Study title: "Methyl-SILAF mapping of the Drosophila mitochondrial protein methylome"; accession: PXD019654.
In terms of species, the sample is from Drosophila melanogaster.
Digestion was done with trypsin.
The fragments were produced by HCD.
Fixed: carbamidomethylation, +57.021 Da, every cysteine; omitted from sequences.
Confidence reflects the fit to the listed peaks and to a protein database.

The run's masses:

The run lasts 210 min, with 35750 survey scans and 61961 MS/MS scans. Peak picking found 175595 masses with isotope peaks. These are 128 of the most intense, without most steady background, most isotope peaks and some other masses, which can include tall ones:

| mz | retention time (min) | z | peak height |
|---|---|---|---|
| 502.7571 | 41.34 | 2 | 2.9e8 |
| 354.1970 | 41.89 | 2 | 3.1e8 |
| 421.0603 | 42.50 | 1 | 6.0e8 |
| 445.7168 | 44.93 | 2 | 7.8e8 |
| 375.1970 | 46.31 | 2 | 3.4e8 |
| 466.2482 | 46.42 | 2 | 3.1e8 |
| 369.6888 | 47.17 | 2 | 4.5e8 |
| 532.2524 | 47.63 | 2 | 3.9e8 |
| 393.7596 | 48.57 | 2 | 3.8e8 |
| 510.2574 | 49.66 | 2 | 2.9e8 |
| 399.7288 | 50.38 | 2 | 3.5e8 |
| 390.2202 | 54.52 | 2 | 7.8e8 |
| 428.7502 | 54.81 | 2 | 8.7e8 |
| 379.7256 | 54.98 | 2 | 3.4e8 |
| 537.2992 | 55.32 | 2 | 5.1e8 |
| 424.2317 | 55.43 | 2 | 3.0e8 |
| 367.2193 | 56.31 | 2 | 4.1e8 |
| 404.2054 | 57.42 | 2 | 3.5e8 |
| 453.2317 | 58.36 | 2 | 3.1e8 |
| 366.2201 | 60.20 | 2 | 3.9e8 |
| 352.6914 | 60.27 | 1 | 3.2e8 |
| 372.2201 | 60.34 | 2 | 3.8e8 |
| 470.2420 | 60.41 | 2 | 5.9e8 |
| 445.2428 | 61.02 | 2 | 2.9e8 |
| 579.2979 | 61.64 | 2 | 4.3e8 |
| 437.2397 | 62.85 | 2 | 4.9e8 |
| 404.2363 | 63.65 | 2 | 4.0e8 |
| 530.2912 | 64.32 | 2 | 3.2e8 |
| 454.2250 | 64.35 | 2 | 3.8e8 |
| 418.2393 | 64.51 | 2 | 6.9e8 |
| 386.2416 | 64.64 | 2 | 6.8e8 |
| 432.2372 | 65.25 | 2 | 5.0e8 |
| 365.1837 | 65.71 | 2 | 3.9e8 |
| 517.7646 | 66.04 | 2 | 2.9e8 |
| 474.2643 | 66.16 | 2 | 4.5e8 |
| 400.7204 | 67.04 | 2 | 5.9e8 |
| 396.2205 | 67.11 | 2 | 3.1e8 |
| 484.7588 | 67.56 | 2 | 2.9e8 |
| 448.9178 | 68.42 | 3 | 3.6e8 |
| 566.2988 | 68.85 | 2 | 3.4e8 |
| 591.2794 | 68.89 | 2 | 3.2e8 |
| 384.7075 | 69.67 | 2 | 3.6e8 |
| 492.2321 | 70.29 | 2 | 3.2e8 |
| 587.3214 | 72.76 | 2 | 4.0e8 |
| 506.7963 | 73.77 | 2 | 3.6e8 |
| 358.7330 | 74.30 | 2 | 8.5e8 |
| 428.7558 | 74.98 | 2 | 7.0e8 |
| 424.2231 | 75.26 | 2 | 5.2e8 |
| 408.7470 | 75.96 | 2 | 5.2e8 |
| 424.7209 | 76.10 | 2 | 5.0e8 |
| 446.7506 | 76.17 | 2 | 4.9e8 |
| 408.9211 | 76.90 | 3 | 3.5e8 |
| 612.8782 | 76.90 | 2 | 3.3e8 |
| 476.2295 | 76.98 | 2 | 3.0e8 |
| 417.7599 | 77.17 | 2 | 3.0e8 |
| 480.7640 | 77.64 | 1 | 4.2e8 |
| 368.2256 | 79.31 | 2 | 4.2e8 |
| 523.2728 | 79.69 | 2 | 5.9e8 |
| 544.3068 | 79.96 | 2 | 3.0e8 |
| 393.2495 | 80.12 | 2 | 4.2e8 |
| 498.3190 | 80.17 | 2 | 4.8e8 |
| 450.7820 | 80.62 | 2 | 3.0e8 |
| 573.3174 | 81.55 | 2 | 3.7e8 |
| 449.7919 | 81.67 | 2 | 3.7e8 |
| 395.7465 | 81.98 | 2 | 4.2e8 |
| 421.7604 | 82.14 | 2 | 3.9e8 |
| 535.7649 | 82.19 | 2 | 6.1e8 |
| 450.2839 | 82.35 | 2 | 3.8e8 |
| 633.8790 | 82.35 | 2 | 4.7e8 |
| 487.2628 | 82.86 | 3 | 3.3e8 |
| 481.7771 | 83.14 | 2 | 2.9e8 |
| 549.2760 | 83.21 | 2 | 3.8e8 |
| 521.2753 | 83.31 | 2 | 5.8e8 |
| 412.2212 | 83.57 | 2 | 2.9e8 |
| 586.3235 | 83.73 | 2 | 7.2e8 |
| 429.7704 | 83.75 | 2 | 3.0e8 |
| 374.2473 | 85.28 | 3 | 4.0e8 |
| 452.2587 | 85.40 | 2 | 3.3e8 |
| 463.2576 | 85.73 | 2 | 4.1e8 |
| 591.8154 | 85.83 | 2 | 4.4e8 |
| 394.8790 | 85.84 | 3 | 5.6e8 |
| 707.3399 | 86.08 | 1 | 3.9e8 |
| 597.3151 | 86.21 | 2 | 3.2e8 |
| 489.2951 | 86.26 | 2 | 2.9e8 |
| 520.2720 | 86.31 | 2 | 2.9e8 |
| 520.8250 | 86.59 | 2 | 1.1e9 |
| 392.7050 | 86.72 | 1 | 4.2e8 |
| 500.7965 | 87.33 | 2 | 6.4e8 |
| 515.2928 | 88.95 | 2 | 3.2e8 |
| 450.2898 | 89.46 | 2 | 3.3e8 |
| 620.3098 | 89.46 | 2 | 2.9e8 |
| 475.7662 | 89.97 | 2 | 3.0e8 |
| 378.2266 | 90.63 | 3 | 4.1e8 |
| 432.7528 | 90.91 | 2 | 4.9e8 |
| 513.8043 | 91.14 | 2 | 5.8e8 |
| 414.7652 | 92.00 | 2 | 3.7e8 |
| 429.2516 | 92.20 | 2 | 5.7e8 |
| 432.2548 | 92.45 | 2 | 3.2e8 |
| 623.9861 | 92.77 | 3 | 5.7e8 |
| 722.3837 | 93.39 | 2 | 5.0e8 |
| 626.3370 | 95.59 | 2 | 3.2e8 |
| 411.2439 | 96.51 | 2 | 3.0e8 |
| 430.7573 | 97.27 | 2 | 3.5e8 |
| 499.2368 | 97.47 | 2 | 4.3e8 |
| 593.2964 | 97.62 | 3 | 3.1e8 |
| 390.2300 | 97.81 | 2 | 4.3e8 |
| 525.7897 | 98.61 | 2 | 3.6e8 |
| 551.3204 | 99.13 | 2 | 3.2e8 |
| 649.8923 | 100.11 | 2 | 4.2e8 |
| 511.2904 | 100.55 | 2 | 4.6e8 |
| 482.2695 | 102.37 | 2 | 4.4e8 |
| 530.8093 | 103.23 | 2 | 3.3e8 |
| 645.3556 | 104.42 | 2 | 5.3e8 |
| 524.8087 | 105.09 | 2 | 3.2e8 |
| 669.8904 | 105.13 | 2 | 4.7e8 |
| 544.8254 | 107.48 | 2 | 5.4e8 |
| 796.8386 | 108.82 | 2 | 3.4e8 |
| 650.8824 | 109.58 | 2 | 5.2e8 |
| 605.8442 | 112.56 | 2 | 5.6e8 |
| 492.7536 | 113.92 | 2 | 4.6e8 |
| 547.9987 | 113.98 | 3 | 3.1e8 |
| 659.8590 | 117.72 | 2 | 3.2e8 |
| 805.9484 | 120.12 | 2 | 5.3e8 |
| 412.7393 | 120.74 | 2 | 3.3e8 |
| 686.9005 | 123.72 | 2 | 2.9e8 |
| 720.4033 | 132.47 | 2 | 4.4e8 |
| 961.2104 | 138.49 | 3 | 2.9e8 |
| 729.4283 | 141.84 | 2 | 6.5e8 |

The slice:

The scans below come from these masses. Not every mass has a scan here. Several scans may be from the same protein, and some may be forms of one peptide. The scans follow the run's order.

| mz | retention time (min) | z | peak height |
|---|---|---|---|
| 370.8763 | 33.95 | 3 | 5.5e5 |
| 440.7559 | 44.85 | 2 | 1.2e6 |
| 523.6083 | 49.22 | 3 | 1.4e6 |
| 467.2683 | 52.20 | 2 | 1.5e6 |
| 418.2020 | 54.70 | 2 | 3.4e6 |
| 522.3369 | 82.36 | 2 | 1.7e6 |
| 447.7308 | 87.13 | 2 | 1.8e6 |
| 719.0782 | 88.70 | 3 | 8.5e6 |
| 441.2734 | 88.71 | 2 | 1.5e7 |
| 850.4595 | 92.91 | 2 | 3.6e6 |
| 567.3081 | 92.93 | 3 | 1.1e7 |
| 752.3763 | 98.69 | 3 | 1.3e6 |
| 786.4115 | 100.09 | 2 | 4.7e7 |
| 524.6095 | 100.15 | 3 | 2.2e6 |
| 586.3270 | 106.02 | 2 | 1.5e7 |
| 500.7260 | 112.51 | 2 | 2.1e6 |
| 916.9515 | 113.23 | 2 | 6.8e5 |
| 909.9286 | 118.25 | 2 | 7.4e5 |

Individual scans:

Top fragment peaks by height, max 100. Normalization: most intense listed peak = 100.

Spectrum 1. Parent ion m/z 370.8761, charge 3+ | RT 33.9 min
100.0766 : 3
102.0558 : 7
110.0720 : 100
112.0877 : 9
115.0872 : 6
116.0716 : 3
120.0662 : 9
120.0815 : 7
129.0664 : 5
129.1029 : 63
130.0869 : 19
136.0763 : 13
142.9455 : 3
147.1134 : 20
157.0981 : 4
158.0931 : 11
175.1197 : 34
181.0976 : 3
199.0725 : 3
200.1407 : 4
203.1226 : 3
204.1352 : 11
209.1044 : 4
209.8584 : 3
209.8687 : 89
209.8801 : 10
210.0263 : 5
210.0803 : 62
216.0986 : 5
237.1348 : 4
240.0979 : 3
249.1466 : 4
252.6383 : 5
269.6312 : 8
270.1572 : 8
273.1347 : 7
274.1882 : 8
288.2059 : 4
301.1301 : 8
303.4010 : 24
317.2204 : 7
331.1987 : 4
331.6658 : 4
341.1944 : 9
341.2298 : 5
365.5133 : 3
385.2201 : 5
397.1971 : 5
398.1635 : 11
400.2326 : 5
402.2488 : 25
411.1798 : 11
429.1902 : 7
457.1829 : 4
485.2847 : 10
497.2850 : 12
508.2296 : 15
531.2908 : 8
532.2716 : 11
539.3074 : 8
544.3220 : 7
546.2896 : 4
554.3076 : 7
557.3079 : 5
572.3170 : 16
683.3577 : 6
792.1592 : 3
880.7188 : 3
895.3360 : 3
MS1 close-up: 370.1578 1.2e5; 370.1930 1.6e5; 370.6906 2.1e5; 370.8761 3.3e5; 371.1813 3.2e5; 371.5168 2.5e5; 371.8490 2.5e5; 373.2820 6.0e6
Peptide: RALSGSHQVR
Confidence in the match: 0.99
Matched peaks:
110.0720: Imm-H
112.0877: Imm-R-17
158.0931: y1-17
175.1197: y1
270.1572: y4(2+)
274.1882: y2
341.2298: b3
385.2201: y3-17
402.2488: y3
485.2847: b5
539.3074: y4
544.3220: a6
554.3076: b6-18
572.3170: b6
683.3577: y6

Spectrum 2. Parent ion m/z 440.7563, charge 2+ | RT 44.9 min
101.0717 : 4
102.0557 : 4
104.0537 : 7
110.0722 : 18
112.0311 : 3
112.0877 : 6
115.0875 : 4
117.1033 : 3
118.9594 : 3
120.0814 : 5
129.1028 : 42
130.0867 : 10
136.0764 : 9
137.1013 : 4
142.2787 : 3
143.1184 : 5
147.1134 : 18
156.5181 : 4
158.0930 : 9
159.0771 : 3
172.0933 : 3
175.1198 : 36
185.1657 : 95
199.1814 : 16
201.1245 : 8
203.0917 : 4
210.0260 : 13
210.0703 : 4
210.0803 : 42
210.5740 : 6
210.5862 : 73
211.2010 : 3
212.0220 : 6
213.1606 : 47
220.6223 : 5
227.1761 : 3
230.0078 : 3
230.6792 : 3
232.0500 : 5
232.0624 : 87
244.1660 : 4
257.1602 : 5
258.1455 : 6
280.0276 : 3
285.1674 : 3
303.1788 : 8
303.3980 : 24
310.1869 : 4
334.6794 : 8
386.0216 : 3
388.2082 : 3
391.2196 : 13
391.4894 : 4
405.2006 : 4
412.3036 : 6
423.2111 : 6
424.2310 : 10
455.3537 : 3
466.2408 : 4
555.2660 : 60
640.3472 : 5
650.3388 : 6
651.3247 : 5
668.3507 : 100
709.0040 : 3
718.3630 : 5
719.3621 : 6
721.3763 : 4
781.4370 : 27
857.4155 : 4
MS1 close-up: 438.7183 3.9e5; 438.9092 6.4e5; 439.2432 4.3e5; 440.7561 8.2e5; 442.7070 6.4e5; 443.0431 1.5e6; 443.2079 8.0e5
Peptide: VLIDHQR
Confidence in the match: 0.85
Next best: something unlisted - 0.15
Matched peaks:
101.0717: Imm-Q
110.0722: Imm-H
112.0877: Imm-R-17
158.0930: y1-17
175.1198: y1
185.1657: a2
199.1814: int LI-28
213.1606: b2
227.1761: int LI
285.1674: y2-18
303.1788: y2
334.6794: y5(2+)
391.2196: y6(2+)
423.2111: y3-17
555.2660: y4
650.3388: y5-18
651.3247: y5-17
668.3507: y5
781.4370: y6

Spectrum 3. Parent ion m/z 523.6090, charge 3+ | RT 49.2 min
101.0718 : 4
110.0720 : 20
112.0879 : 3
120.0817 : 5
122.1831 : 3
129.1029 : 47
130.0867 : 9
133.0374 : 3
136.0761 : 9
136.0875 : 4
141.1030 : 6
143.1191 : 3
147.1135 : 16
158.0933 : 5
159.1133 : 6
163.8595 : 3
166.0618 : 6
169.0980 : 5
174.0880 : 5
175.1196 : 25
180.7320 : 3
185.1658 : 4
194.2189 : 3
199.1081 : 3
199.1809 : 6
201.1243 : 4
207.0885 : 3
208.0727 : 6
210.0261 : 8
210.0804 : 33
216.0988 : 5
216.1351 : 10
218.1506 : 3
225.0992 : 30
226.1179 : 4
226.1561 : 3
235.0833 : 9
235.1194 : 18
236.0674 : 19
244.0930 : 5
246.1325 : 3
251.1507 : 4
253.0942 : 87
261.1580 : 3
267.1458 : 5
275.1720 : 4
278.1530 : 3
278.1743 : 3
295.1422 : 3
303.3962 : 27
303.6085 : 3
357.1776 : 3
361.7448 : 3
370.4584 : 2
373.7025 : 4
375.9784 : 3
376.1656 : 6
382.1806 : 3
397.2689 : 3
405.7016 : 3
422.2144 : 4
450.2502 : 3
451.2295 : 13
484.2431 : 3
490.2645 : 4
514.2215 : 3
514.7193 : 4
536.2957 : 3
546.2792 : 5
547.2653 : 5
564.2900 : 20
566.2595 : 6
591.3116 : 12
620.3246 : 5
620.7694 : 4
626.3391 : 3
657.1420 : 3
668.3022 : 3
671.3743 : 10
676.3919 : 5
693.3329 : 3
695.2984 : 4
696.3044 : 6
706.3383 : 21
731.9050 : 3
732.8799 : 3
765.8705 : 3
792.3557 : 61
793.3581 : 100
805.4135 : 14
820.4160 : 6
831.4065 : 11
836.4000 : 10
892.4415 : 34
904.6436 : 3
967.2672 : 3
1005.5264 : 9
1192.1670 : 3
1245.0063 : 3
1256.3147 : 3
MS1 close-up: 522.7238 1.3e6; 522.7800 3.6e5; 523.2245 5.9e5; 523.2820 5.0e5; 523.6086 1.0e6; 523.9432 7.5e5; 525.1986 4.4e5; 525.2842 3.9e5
Peptide: NSKPHISVDTSQGAK
Confidence in the match: 0.99
Matched peaks:
101.0718: Imm-Q
110.0720: Imm-H
129.1029: y1-18
130.0867: y1-17
147.1135: y1
174.0880: a2
201.1243: y2-17
218.1506: y2
275.1720: y3
373.7025: b7-18(2+)
450.2502: int SKPH
490.2645: y5
536.2957: a5
546.2792: b5-18
547.2653: b5-17
564.2900: b5
591.3116: y6
620.3246: y12(2+)
706.3383: y7
805.4135: y8
892.4415: y9
1005.5264: y10

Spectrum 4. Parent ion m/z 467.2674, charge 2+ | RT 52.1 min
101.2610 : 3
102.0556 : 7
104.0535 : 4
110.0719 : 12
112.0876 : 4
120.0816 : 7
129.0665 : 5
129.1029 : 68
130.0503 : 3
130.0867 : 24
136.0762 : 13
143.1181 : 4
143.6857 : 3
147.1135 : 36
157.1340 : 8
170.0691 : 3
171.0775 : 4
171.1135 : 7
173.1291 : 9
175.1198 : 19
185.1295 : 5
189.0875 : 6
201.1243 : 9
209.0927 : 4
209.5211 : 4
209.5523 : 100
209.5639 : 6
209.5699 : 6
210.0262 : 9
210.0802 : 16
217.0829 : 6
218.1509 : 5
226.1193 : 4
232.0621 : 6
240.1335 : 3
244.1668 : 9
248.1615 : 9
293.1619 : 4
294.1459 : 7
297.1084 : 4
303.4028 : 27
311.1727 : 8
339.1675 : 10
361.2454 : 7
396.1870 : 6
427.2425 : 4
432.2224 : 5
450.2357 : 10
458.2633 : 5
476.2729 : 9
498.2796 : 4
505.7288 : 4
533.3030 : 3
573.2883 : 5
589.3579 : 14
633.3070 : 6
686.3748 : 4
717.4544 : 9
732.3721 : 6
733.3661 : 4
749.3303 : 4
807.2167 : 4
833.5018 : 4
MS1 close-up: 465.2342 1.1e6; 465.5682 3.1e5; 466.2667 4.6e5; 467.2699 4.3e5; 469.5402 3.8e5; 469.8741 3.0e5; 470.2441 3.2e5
Peptide: TDKIDITK
Confidence in the match: 0.99
Matched peaks:
129.1029: y1-18
130.0867: y1-17
147.1135: y1
189.0875: a2
217.0829: b2
248.1615: y2
361.2454: y3
458.2633: b4
476.2729: y4
573.2883: b5
589.3579: y5
686.3748: b6
717.4544: y6

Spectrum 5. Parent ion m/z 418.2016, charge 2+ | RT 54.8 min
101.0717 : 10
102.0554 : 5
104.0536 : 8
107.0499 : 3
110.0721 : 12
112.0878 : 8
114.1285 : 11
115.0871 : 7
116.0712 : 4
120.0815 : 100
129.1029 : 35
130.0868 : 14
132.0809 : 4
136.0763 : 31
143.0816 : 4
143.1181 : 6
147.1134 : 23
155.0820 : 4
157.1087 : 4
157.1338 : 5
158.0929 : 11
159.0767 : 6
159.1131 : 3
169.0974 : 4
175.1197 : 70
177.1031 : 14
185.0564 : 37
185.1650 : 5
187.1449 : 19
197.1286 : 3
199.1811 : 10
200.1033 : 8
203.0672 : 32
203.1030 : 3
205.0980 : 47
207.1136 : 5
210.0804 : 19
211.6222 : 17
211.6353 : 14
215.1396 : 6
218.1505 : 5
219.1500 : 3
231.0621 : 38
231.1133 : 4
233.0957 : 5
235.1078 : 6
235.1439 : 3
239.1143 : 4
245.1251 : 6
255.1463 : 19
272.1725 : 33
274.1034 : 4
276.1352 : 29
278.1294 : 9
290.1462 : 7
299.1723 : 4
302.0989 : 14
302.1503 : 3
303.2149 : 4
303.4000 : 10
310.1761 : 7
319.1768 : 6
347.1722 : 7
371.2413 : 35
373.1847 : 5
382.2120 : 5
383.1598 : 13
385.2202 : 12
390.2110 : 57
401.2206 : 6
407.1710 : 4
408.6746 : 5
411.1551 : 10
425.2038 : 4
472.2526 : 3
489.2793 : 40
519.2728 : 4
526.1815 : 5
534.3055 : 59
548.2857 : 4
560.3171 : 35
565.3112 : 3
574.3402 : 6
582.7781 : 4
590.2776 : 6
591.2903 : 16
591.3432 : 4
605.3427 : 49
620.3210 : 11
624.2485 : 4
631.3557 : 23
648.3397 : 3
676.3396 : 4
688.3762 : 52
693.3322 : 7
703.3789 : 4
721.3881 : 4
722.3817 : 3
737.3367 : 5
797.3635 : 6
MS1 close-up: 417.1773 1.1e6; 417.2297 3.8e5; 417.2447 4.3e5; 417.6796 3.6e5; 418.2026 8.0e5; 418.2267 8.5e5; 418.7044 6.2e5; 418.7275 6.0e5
Peptide: DDAYVPR
Confidence in the match: 0.99
Matched peaks:
112.0878: Imm-R-17
136.0763: Imm-Y
157.1087: y1-18
158.0929: y1-17
175.1197: y1
203.0672: a2
231.0621: b2
255.1463: y2-17
272.1725: y2
274.1034: a3
302.0989: b3
371.2413: y3
534.3055: y4
605.3427: y5
Another precursor seems to contribute: FGAAVGASR [z=2] - b2 205.0980, b3 276.1352, b4 347.1722, y4 390.2110, y5 489.2793, y6 560.3171, y7 631.3557, y8 688.3762

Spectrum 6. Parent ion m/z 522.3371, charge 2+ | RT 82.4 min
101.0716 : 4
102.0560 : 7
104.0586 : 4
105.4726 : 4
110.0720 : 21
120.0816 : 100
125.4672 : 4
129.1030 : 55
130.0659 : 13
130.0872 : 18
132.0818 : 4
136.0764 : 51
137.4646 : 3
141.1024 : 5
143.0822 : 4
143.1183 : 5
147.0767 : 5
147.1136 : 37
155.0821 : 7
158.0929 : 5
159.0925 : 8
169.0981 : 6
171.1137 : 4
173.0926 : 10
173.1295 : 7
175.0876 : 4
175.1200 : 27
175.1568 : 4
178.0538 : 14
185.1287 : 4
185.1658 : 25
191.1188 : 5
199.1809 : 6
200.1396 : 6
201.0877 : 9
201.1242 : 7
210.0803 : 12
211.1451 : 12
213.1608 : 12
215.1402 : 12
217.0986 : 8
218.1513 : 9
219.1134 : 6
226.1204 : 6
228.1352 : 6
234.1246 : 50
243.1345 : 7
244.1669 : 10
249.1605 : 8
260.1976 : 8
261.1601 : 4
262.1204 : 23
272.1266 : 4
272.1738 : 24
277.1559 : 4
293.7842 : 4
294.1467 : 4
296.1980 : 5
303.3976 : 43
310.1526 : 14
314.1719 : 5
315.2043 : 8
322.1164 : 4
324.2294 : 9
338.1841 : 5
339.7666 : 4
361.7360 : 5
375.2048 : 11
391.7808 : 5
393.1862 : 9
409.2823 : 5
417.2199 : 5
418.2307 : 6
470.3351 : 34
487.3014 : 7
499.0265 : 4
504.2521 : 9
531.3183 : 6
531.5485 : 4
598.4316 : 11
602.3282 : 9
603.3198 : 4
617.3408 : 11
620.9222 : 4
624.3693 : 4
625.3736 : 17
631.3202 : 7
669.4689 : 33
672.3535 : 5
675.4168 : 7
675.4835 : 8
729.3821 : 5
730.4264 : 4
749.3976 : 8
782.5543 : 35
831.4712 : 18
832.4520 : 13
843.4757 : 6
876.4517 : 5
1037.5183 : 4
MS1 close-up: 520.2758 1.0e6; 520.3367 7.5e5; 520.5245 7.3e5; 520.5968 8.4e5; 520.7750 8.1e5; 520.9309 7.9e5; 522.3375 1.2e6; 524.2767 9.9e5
Peptide: NFIAKPLLK
Confidence in the match: 0.99
Matched peaks:
120.0816: Imm-F
129.1030: y1-18
130.0872: y1-17
147.1136: y1
234.1246: a2
260.1976: y2
262.1204: b2
324.2294: int PLL
375.2048: b3
391.7808: y7(2+)
470.3351: y4
598.4316: y5
669.4689: y6
782.5543: y7

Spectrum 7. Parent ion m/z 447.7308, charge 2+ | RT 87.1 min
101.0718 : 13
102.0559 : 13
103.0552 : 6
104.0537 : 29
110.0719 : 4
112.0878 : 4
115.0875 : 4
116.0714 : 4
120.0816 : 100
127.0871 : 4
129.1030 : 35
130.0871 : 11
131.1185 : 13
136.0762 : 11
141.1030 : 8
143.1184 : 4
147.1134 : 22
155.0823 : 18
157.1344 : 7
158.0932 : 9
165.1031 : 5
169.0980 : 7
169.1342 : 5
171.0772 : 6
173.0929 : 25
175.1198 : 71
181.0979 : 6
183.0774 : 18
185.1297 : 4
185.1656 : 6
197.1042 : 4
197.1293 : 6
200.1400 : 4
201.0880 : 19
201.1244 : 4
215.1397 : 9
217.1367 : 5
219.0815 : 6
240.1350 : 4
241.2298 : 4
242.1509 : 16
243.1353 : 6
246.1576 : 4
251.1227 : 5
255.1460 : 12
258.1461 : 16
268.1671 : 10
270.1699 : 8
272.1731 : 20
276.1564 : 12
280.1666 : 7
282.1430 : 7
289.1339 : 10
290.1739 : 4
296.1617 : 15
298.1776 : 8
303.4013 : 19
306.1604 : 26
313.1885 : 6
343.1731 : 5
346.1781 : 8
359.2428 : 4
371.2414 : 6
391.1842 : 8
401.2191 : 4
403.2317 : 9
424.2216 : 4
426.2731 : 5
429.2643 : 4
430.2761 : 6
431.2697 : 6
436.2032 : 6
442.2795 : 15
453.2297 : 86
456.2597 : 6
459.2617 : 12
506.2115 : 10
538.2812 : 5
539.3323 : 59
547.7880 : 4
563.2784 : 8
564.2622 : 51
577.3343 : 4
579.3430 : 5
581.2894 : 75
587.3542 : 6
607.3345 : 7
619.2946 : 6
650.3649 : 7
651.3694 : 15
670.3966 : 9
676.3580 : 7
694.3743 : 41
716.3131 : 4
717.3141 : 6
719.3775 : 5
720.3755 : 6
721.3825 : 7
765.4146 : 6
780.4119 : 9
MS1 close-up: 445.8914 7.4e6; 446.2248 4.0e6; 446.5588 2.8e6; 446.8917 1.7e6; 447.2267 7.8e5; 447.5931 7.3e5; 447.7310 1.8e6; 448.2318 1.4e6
Peptide: EALQFMR
Confidence in the match: 0.99
Matched peaks:
101.0718: Imm-Q
102.0559: a1
104.0537: Imm-M
112.0878: Imm-R-17
120.0816: Imm-F
157.1344: int AL-28
158.0932: y1-17
173.0929: a2
175.1198: y1
183.0774: b2-18
185.1297: int AL
201.0880: b2
242.1509: int LQ
289.1339: y2-17
296.1617: b3-18
306.1604: y2
313.1885: int ALQ
424.2216: b4-18
436.2032: y3-17
453.2297: y3
563.2784: y4-18
564.2622: y4-17
581.2894: y4
694.3743: y5
765.4146: y6

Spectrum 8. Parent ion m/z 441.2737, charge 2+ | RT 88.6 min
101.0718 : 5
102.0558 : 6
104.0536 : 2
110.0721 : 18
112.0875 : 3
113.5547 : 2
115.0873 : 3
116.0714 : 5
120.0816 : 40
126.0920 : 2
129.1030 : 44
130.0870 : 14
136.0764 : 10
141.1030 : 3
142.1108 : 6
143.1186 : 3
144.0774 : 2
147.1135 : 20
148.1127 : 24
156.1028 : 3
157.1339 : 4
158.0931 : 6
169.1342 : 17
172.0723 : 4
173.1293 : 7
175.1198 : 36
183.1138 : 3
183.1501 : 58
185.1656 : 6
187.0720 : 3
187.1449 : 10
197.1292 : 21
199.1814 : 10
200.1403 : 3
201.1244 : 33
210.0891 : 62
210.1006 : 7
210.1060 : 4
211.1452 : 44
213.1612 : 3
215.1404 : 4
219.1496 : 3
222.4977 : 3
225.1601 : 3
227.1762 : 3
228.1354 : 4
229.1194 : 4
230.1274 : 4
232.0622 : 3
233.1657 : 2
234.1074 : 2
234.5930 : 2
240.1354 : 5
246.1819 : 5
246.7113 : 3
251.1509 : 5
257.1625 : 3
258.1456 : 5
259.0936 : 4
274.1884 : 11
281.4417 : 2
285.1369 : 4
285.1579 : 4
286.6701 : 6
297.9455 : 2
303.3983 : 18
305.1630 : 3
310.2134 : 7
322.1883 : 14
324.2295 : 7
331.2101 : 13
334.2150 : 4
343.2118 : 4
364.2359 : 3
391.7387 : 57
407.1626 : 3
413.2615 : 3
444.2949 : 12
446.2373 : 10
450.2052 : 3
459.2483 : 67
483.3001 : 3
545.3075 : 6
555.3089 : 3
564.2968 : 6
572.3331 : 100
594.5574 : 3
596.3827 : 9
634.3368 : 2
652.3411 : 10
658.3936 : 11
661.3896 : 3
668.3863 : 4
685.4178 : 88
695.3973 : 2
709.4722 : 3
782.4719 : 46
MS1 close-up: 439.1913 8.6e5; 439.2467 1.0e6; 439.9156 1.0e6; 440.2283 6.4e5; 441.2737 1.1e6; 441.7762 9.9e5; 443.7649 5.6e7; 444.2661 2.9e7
Peptide: VPLIHFR
Confidence in the match: 0.99
Matched peaks:
110.0721: Imm-H
112.0875: Imm-R-17
120.0816: Imm-F
158.0931: y1-17
169.1342: a2
175.1198: y1
183.1501: int PL-28
197.1292: b2
199.1814: int LI-28
211.1452: int PL
227.1762: int LI
251.1509: int IH
285.1369: int HF
286.6701: y4(2+)
305.1630: y2-17
310.2134: b3
322.1883: y2
324.2295: int PLI
343.2118: y5(2+)
364.2359: int LIH
391.7387: y6(2+)
459.2483: y3
555.3089: y4-17
572.3331: y4
668.3863: y5-17
685.4178: y5
782.4719: y6

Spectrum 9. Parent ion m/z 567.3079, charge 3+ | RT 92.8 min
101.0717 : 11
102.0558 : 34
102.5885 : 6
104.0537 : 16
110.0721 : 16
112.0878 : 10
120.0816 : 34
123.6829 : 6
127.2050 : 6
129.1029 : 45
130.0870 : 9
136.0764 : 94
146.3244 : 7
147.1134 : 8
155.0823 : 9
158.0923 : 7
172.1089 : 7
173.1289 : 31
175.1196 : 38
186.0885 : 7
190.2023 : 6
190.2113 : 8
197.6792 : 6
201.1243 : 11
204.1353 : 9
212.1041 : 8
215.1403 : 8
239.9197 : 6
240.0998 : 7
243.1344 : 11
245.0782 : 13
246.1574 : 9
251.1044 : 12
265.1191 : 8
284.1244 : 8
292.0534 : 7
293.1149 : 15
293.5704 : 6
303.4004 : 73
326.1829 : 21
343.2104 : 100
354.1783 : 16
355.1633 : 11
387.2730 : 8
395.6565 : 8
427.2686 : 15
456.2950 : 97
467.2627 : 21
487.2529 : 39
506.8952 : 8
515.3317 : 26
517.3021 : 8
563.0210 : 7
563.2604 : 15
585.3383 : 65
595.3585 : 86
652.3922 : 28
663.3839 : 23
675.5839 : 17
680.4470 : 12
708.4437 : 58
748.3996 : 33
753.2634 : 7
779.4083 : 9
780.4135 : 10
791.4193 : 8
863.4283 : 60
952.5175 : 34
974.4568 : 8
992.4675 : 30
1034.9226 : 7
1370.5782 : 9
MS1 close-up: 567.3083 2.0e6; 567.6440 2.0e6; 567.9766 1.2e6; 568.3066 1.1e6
Peptide: KLAGGPAIEDYELPAR
Confidence in the match: 0.99
Matched peaks:
102.0558: Imm-E
112.0878: Imm-R-17
136.0764: Imm-Y
155.0823: int GP
158.0923: y1-17
172.1089: y3(2+)
175.1196: y1
186.0885: int AGG
212.1041: int GGP
215.1403: int IE-28
243.1344: int IE
245.0782: int ED
246.1574: y2
265.1191: int YE-28
293.1149: int YE
326.1829: y3-17
343.2104: y3
427.2686: b5
456.2950: y4
585.3383: y5
595.3585: b7
680.4470: a8
708.4437: b8
748.3996: y6
863.4283: y7
952.5175: b10
974.4568: y8-18
992.4675: y8

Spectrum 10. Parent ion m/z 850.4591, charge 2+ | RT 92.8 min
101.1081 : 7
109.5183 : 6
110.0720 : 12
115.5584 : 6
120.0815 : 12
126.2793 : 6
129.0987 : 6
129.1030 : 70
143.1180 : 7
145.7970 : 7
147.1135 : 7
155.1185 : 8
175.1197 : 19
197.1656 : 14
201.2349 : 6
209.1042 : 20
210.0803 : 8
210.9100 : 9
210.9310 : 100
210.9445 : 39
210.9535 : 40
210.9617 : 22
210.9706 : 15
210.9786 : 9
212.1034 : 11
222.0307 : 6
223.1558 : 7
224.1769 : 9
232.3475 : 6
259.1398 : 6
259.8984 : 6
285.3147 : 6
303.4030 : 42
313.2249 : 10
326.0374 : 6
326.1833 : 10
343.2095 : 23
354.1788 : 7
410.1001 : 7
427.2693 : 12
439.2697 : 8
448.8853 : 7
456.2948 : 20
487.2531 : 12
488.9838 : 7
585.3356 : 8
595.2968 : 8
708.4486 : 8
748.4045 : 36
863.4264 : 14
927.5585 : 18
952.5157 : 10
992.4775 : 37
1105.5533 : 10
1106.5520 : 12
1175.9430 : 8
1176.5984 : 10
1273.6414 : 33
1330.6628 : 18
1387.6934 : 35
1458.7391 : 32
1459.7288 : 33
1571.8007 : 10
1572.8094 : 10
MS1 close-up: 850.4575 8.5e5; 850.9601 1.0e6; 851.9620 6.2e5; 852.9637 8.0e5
The same neutral mass as scan 9, in a different charge state and at about the same time. The peaks in common include scan 9's b10, y1, y3, y4, y5, y6, y7 and y8.
Peptide: KLAGGPAIEDYELPAR
Confidence in the match: 0.99
Matched peaks:
101.1081: a1
175.1197: y1
212.1034: int GGP
224.1769: b2-18
313.2249: b3
326.1833: y3-17
343.2095: y3
427.2693: b5
439.2697: y4-17
456.2948: y4
585.3356: y5
708.4486: b8
748.4045: y6
863.4264: y7
952.5157: b10
992.4775: y8
1105.5533: y9
1106.5520: y9 M+1
1176.5984: y10
1273.6414: y11
1330.6628: y12
1387.6934: y13
1458.7391: y14
1571.8007: y15
1572.8094: y15 M+1

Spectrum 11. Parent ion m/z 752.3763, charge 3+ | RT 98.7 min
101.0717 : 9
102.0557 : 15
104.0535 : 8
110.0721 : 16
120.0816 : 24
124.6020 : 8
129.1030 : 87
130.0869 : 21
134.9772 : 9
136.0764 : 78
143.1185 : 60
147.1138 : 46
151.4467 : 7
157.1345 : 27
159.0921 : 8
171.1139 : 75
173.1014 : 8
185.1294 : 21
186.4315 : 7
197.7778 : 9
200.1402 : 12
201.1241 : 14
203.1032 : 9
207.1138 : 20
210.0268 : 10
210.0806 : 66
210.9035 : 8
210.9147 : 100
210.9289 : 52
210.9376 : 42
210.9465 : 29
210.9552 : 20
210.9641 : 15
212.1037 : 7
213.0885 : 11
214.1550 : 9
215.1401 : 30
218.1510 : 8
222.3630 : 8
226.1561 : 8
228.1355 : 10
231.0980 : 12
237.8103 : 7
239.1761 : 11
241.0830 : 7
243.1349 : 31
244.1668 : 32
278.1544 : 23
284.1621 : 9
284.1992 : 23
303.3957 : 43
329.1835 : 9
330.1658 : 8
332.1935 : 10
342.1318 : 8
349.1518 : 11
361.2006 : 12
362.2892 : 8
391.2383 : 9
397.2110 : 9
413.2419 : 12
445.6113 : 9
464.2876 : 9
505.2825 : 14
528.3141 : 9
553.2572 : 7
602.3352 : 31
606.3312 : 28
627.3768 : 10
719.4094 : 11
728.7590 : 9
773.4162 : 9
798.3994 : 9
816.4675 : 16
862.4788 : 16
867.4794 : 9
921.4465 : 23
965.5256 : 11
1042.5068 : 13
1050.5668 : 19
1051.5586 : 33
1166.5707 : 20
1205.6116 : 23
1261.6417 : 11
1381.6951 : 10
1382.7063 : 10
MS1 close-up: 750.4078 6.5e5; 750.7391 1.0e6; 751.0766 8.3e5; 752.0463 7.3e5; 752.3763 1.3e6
Peptide: VAIETEETSKDSGSTLTNLMK with an M+1 precursor
Confidence in the match: 0.99
Matched peaks:
102.0557: Imm-E
104.0535: Imm-M
129.1030: y1-18
130.0869: y1-17
143.1185: a2
147.1138: y1
171.1139: b2
278.1544: y2
284.1992: b3
329.1835: int LTN
391.2383: y3
413.2419: b4
505.2825: y4
606.3312: y5
719.4094: y6
921.4465: y17(2+)
1042.5068: y19(2+)
1051.5586: y10
1166.5707: y11
1381.6951: y13
1382.7063: y13 M+1

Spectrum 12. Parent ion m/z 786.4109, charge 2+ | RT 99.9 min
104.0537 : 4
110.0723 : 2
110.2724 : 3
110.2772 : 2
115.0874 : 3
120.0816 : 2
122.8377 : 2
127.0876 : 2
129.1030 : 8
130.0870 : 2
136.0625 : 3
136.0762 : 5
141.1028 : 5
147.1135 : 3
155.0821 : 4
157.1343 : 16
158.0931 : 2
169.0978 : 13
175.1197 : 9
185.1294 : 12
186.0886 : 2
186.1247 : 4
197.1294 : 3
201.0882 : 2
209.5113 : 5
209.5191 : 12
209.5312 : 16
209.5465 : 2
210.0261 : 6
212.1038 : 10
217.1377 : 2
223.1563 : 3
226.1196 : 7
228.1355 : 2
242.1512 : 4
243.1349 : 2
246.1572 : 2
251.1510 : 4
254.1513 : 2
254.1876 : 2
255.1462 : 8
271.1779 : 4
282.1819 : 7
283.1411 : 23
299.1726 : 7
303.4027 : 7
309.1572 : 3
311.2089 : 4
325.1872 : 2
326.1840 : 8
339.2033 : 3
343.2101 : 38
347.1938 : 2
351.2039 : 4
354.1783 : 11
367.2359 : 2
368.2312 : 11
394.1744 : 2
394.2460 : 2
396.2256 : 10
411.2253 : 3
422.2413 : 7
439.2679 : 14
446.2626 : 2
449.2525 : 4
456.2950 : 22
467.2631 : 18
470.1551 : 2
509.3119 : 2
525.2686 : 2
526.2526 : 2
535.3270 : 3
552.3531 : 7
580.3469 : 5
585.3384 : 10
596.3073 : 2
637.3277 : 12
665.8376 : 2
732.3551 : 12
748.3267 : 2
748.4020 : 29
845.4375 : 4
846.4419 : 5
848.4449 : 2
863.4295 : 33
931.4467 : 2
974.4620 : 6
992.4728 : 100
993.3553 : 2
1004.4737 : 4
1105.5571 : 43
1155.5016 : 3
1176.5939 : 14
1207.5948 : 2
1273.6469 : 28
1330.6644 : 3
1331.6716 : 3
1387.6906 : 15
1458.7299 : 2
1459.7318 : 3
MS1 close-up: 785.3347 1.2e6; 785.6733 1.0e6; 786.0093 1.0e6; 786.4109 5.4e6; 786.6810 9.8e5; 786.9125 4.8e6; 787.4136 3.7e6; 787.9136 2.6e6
Relative to scan 9, this peptide measures about 128.09 Da lighter. Shared peaks include scan 9's y1, y2, y3, y4, y5, y6, y7 and y8. Shifted by that mass: that scan's b5 to 299.1726 (b4 here), b7 to 467.2631 (b6 here), b8 to 580.3469 (b7 here).
Peptide: LAGGPAIEDYELPAR
Confidence in the match: 0.99
Matched peaks:
127.0876: int GP-28
136.0762: Imm-Y
141.1028: int PA-28
155.0821: int GP
157.1343: a2
158.0931: y1-17
169.0978: int PA
175.1197: y1
185.1294: b2
186.0886: int AGG
212.1038: int GGP
226.1196: int GPA
242.1512: b3
243.1349: int IE
246.1572: y2
271.1779: a4
282.1819: int PAI
283.1411: int AGGP
299.1726: b4
326.1840: y3-17
339.2033: int GPAI
343.2101: y3
368.2312: a5
396.2256: b5
411.2253: int PAIE
439.2679: y4-17
449.2525: b6-18
456.2950: y4
467.2631: b6
526.2526: int PAIED
552.3531: a7
580.3469: b7
585.3384: y5
637.3277: y11(2+)
665.8376: y12(2+)
748.4020: y6
863.4295: y7
974.4620: y8-18
992.4728: y8
1105.5571: y9
1176.5939: y10
1273.6469: y11
1330.6644: y12
1331.6716: y12 M+1
1387.6906: y13
1458.7299: y14
1459.7318: y14 M+1

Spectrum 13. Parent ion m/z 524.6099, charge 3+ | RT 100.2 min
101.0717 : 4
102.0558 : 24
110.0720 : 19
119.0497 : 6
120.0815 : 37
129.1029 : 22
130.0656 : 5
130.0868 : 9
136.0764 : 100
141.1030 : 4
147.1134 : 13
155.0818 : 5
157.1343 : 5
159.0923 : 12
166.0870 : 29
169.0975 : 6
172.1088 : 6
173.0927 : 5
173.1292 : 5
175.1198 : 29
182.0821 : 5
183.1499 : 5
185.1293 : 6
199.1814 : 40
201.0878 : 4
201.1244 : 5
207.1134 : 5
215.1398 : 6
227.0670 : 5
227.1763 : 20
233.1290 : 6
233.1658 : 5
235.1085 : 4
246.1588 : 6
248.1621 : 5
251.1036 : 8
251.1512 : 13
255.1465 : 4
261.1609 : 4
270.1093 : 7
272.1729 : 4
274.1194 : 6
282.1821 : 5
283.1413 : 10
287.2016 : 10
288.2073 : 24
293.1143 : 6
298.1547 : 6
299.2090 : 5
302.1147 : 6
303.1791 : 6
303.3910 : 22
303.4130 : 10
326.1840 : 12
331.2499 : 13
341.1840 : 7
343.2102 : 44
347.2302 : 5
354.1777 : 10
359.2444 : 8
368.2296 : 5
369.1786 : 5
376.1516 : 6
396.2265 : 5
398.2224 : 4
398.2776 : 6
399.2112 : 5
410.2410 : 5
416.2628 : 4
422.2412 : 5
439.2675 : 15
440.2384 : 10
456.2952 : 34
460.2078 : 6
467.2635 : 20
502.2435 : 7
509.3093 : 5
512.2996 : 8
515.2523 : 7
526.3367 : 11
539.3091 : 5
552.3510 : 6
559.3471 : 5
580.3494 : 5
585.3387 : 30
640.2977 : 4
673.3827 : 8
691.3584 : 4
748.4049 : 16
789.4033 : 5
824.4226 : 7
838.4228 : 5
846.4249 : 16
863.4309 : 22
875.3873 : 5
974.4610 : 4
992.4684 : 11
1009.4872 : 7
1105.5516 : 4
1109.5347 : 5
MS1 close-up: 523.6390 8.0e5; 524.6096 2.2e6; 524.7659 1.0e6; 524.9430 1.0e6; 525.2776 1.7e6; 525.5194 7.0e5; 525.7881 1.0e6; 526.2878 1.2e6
Same neutral mass as scan 12, at another charge and at about the same time. Shared peaks include that scan's y2, y3, y4, y5, y6, y7, y8 and y9.
Peptide: LAGGPAIEDYELPAR
Confidence in the match: 0.99
Matched peaks:
102.0558: Imm-E
136.0764: Imm-Y
157.1343: a2
172.1088: y3(2+)
175.1198: y1
185.1293: b2
246.1588: y2
282.1821: int PAI
283.1413: int AGGP
326.1840: y3-17
343.2102: y3
368.2296: a5
396.2265: b5
439.2675: y4-17
456.2952: y4
467.2635: b6
552.3510: a7
580.3494: b7
585.3387: y5
748.4049: y6
824.4226: b9
863.4309: y7
974.4610: y8-18
992.4684: y8
1105.5516: y9

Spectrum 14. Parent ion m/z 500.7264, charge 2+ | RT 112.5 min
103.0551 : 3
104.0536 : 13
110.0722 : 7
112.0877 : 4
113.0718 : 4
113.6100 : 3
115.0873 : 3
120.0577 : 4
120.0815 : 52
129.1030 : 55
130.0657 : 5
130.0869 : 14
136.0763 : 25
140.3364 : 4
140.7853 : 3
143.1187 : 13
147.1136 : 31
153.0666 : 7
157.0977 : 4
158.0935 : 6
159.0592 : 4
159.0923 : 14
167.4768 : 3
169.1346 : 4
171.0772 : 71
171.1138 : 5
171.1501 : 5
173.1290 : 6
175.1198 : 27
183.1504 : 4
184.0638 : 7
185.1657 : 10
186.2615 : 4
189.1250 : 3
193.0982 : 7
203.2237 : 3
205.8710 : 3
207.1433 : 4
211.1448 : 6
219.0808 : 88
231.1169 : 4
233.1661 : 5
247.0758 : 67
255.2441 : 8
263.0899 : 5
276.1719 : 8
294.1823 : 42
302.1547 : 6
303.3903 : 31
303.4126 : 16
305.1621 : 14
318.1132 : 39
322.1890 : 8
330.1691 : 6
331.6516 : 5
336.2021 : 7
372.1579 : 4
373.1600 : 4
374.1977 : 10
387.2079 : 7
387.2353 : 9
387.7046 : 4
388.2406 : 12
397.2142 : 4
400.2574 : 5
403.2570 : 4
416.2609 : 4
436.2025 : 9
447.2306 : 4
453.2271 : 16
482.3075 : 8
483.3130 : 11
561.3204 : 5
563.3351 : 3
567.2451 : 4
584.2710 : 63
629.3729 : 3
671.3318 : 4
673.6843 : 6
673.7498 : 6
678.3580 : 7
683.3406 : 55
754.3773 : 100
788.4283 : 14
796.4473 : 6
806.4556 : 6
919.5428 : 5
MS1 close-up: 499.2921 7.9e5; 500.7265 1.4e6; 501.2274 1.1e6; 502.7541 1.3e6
Peptide: DMAVMMFR
Confidence in the match: 0.99
Matched peaks:
104.0536: Imm-M
112.0877: Imm-R-17
120.0815: Imm-F
143.1187: int AV-28
158.0935: y1-17
171.1138: int AV
175.1198: y1
219.0808: a2
231.1169: int VM
247.0758: b2
263.0899: int MM
302.1547: int MAV
305.1621: y2-17
318.1132: b3
322.1890: y2
436.2025: y3-17
453.2271: y3
567.2451: y4-17
584.2710: y4
683.3406: y5
754.3773: y6

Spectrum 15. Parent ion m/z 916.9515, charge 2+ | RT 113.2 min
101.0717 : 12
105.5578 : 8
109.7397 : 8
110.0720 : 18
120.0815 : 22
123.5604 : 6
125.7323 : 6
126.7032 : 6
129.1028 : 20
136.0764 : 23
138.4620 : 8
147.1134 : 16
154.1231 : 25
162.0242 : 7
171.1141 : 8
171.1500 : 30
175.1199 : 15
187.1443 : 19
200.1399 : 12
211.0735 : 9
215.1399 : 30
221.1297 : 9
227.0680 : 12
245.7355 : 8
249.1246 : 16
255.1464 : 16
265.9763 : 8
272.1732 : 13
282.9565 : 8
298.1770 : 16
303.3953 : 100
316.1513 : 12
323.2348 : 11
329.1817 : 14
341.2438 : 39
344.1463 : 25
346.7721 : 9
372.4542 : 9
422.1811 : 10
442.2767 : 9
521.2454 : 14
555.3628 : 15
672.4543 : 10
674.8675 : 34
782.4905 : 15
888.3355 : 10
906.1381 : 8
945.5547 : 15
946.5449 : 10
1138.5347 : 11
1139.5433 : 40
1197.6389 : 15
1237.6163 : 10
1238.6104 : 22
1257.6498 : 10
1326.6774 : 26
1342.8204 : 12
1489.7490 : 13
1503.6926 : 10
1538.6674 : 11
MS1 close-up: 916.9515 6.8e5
Peptide: [Acetyl]-SDVYEDHYQVLGLPR
Confidence in the match: 0.99
Matched peaks:
101.0717: Imm-Q
110.0720: Imm-H
136.0764: Imm-Y
175.1199: y1
227.0680: b2-18
255.1464: y2-17
272.1732: y2
316.1513: a3
344.1463: b3
442.2767: y4
555.3628: y5
782.4905: y7
888.3355: b7
945.5547: y8
1197.6389: y10
1326.6774: y11
1489.7490: y12

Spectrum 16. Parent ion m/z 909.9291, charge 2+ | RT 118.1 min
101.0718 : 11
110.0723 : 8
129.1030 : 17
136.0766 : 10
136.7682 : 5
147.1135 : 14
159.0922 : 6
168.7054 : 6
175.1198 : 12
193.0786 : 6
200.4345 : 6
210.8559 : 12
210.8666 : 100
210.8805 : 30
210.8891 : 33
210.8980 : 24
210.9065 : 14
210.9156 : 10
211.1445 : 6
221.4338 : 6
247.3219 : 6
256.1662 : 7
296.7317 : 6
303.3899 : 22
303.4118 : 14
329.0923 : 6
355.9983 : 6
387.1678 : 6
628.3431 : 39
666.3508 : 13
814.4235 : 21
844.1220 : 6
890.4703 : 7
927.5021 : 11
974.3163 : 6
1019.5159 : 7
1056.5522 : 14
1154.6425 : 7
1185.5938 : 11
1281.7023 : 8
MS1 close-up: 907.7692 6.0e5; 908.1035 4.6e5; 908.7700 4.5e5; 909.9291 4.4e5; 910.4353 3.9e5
Peptide: EGCSSLEEIWPGAEVR
Confidence in the match: 0.90
Matched peaks:
159.0922: Imm-W
175.1198: y1
329.0923: b3-18
628.3431: y6
814.4235: y7
927.5021: y8
1056.5522: y9
1185.5938: y10

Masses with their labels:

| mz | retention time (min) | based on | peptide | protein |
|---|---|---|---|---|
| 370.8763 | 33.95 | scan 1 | RALSGSHQVR | Hsc70-3 |
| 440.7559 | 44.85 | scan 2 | VLIDHQR | DnaJ homolog subfamily B member 9 (Q9VNW1) |
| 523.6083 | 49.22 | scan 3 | NSKPHISVDTSQGAK | Hsc70-3 |
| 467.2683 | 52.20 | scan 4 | TDKIDITK | Abhd18 |
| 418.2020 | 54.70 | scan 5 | DDAYVPR | Abhd18 |
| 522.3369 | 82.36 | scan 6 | NFIAKPLLK | Abhd18 |
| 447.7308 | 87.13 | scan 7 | EALQFMR | Abhd18 |
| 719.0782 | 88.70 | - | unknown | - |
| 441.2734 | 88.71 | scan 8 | VPLIHFR | GM12693p (B7YZH7) |
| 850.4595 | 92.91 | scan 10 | KLAGGPAIEDYELPAR | GM12693p (B7YZH7) |
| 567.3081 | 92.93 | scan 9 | KLAGGPAIEDYELPAR | GM12693p (B7YZH7) |
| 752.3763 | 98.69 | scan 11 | VAIETEETSKDSGSTLTNLMK with an M+1 precursor | Abhd18 |
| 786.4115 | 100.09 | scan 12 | LAGGPAIEDYELPAR | GM12693p (B7YZH7) |
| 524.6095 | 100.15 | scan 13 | LAGGPAIEDYELPAR | GM12693p (B7YZH7) |
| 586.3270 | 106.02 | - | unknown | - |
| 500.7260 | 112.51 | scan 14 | DMAVMMFR | Gp93 |
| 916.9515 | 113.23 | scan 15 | [Acetyl]-SDVYEDHYQVLGLPR | DnaJ homolog subfamily B member 9 (Q9VNW1) |
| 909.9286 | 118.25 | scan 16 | EGCSSLEEIWPGAEVR | Abhd18 |

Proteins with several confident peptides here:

- Scans 1 and 3: 2 peptides of Endoplasmic reticulum chaperone BiP (Hsc70-3, P29844). These scans cover residues 124-138 and 297-306 of its 656 residues.
- Scans 2 and 15: 2 peptides of DnaJ homolog subfamily B member 9 (Dmel\CG7133, Q9VNW1). These scans cover residues 2-16 and 55-61 of its 353 residues.
- Scans 4, 5, 6, 7, 11 and 16: 6 peptides of Uncharacterized protein, isoform B (Abhd18, Q8IQI5). These scans cover residues 126-134, 351-371, 382-389, 396-402 and 430-452 of its 510 residues.
- Scans 8, 9, 10, 12 and 13: 3 peptides of GM12693p (Dmel\CG44242, B7YZH7). These scans cover residues 13-19 and 34-49 of its 70 residues.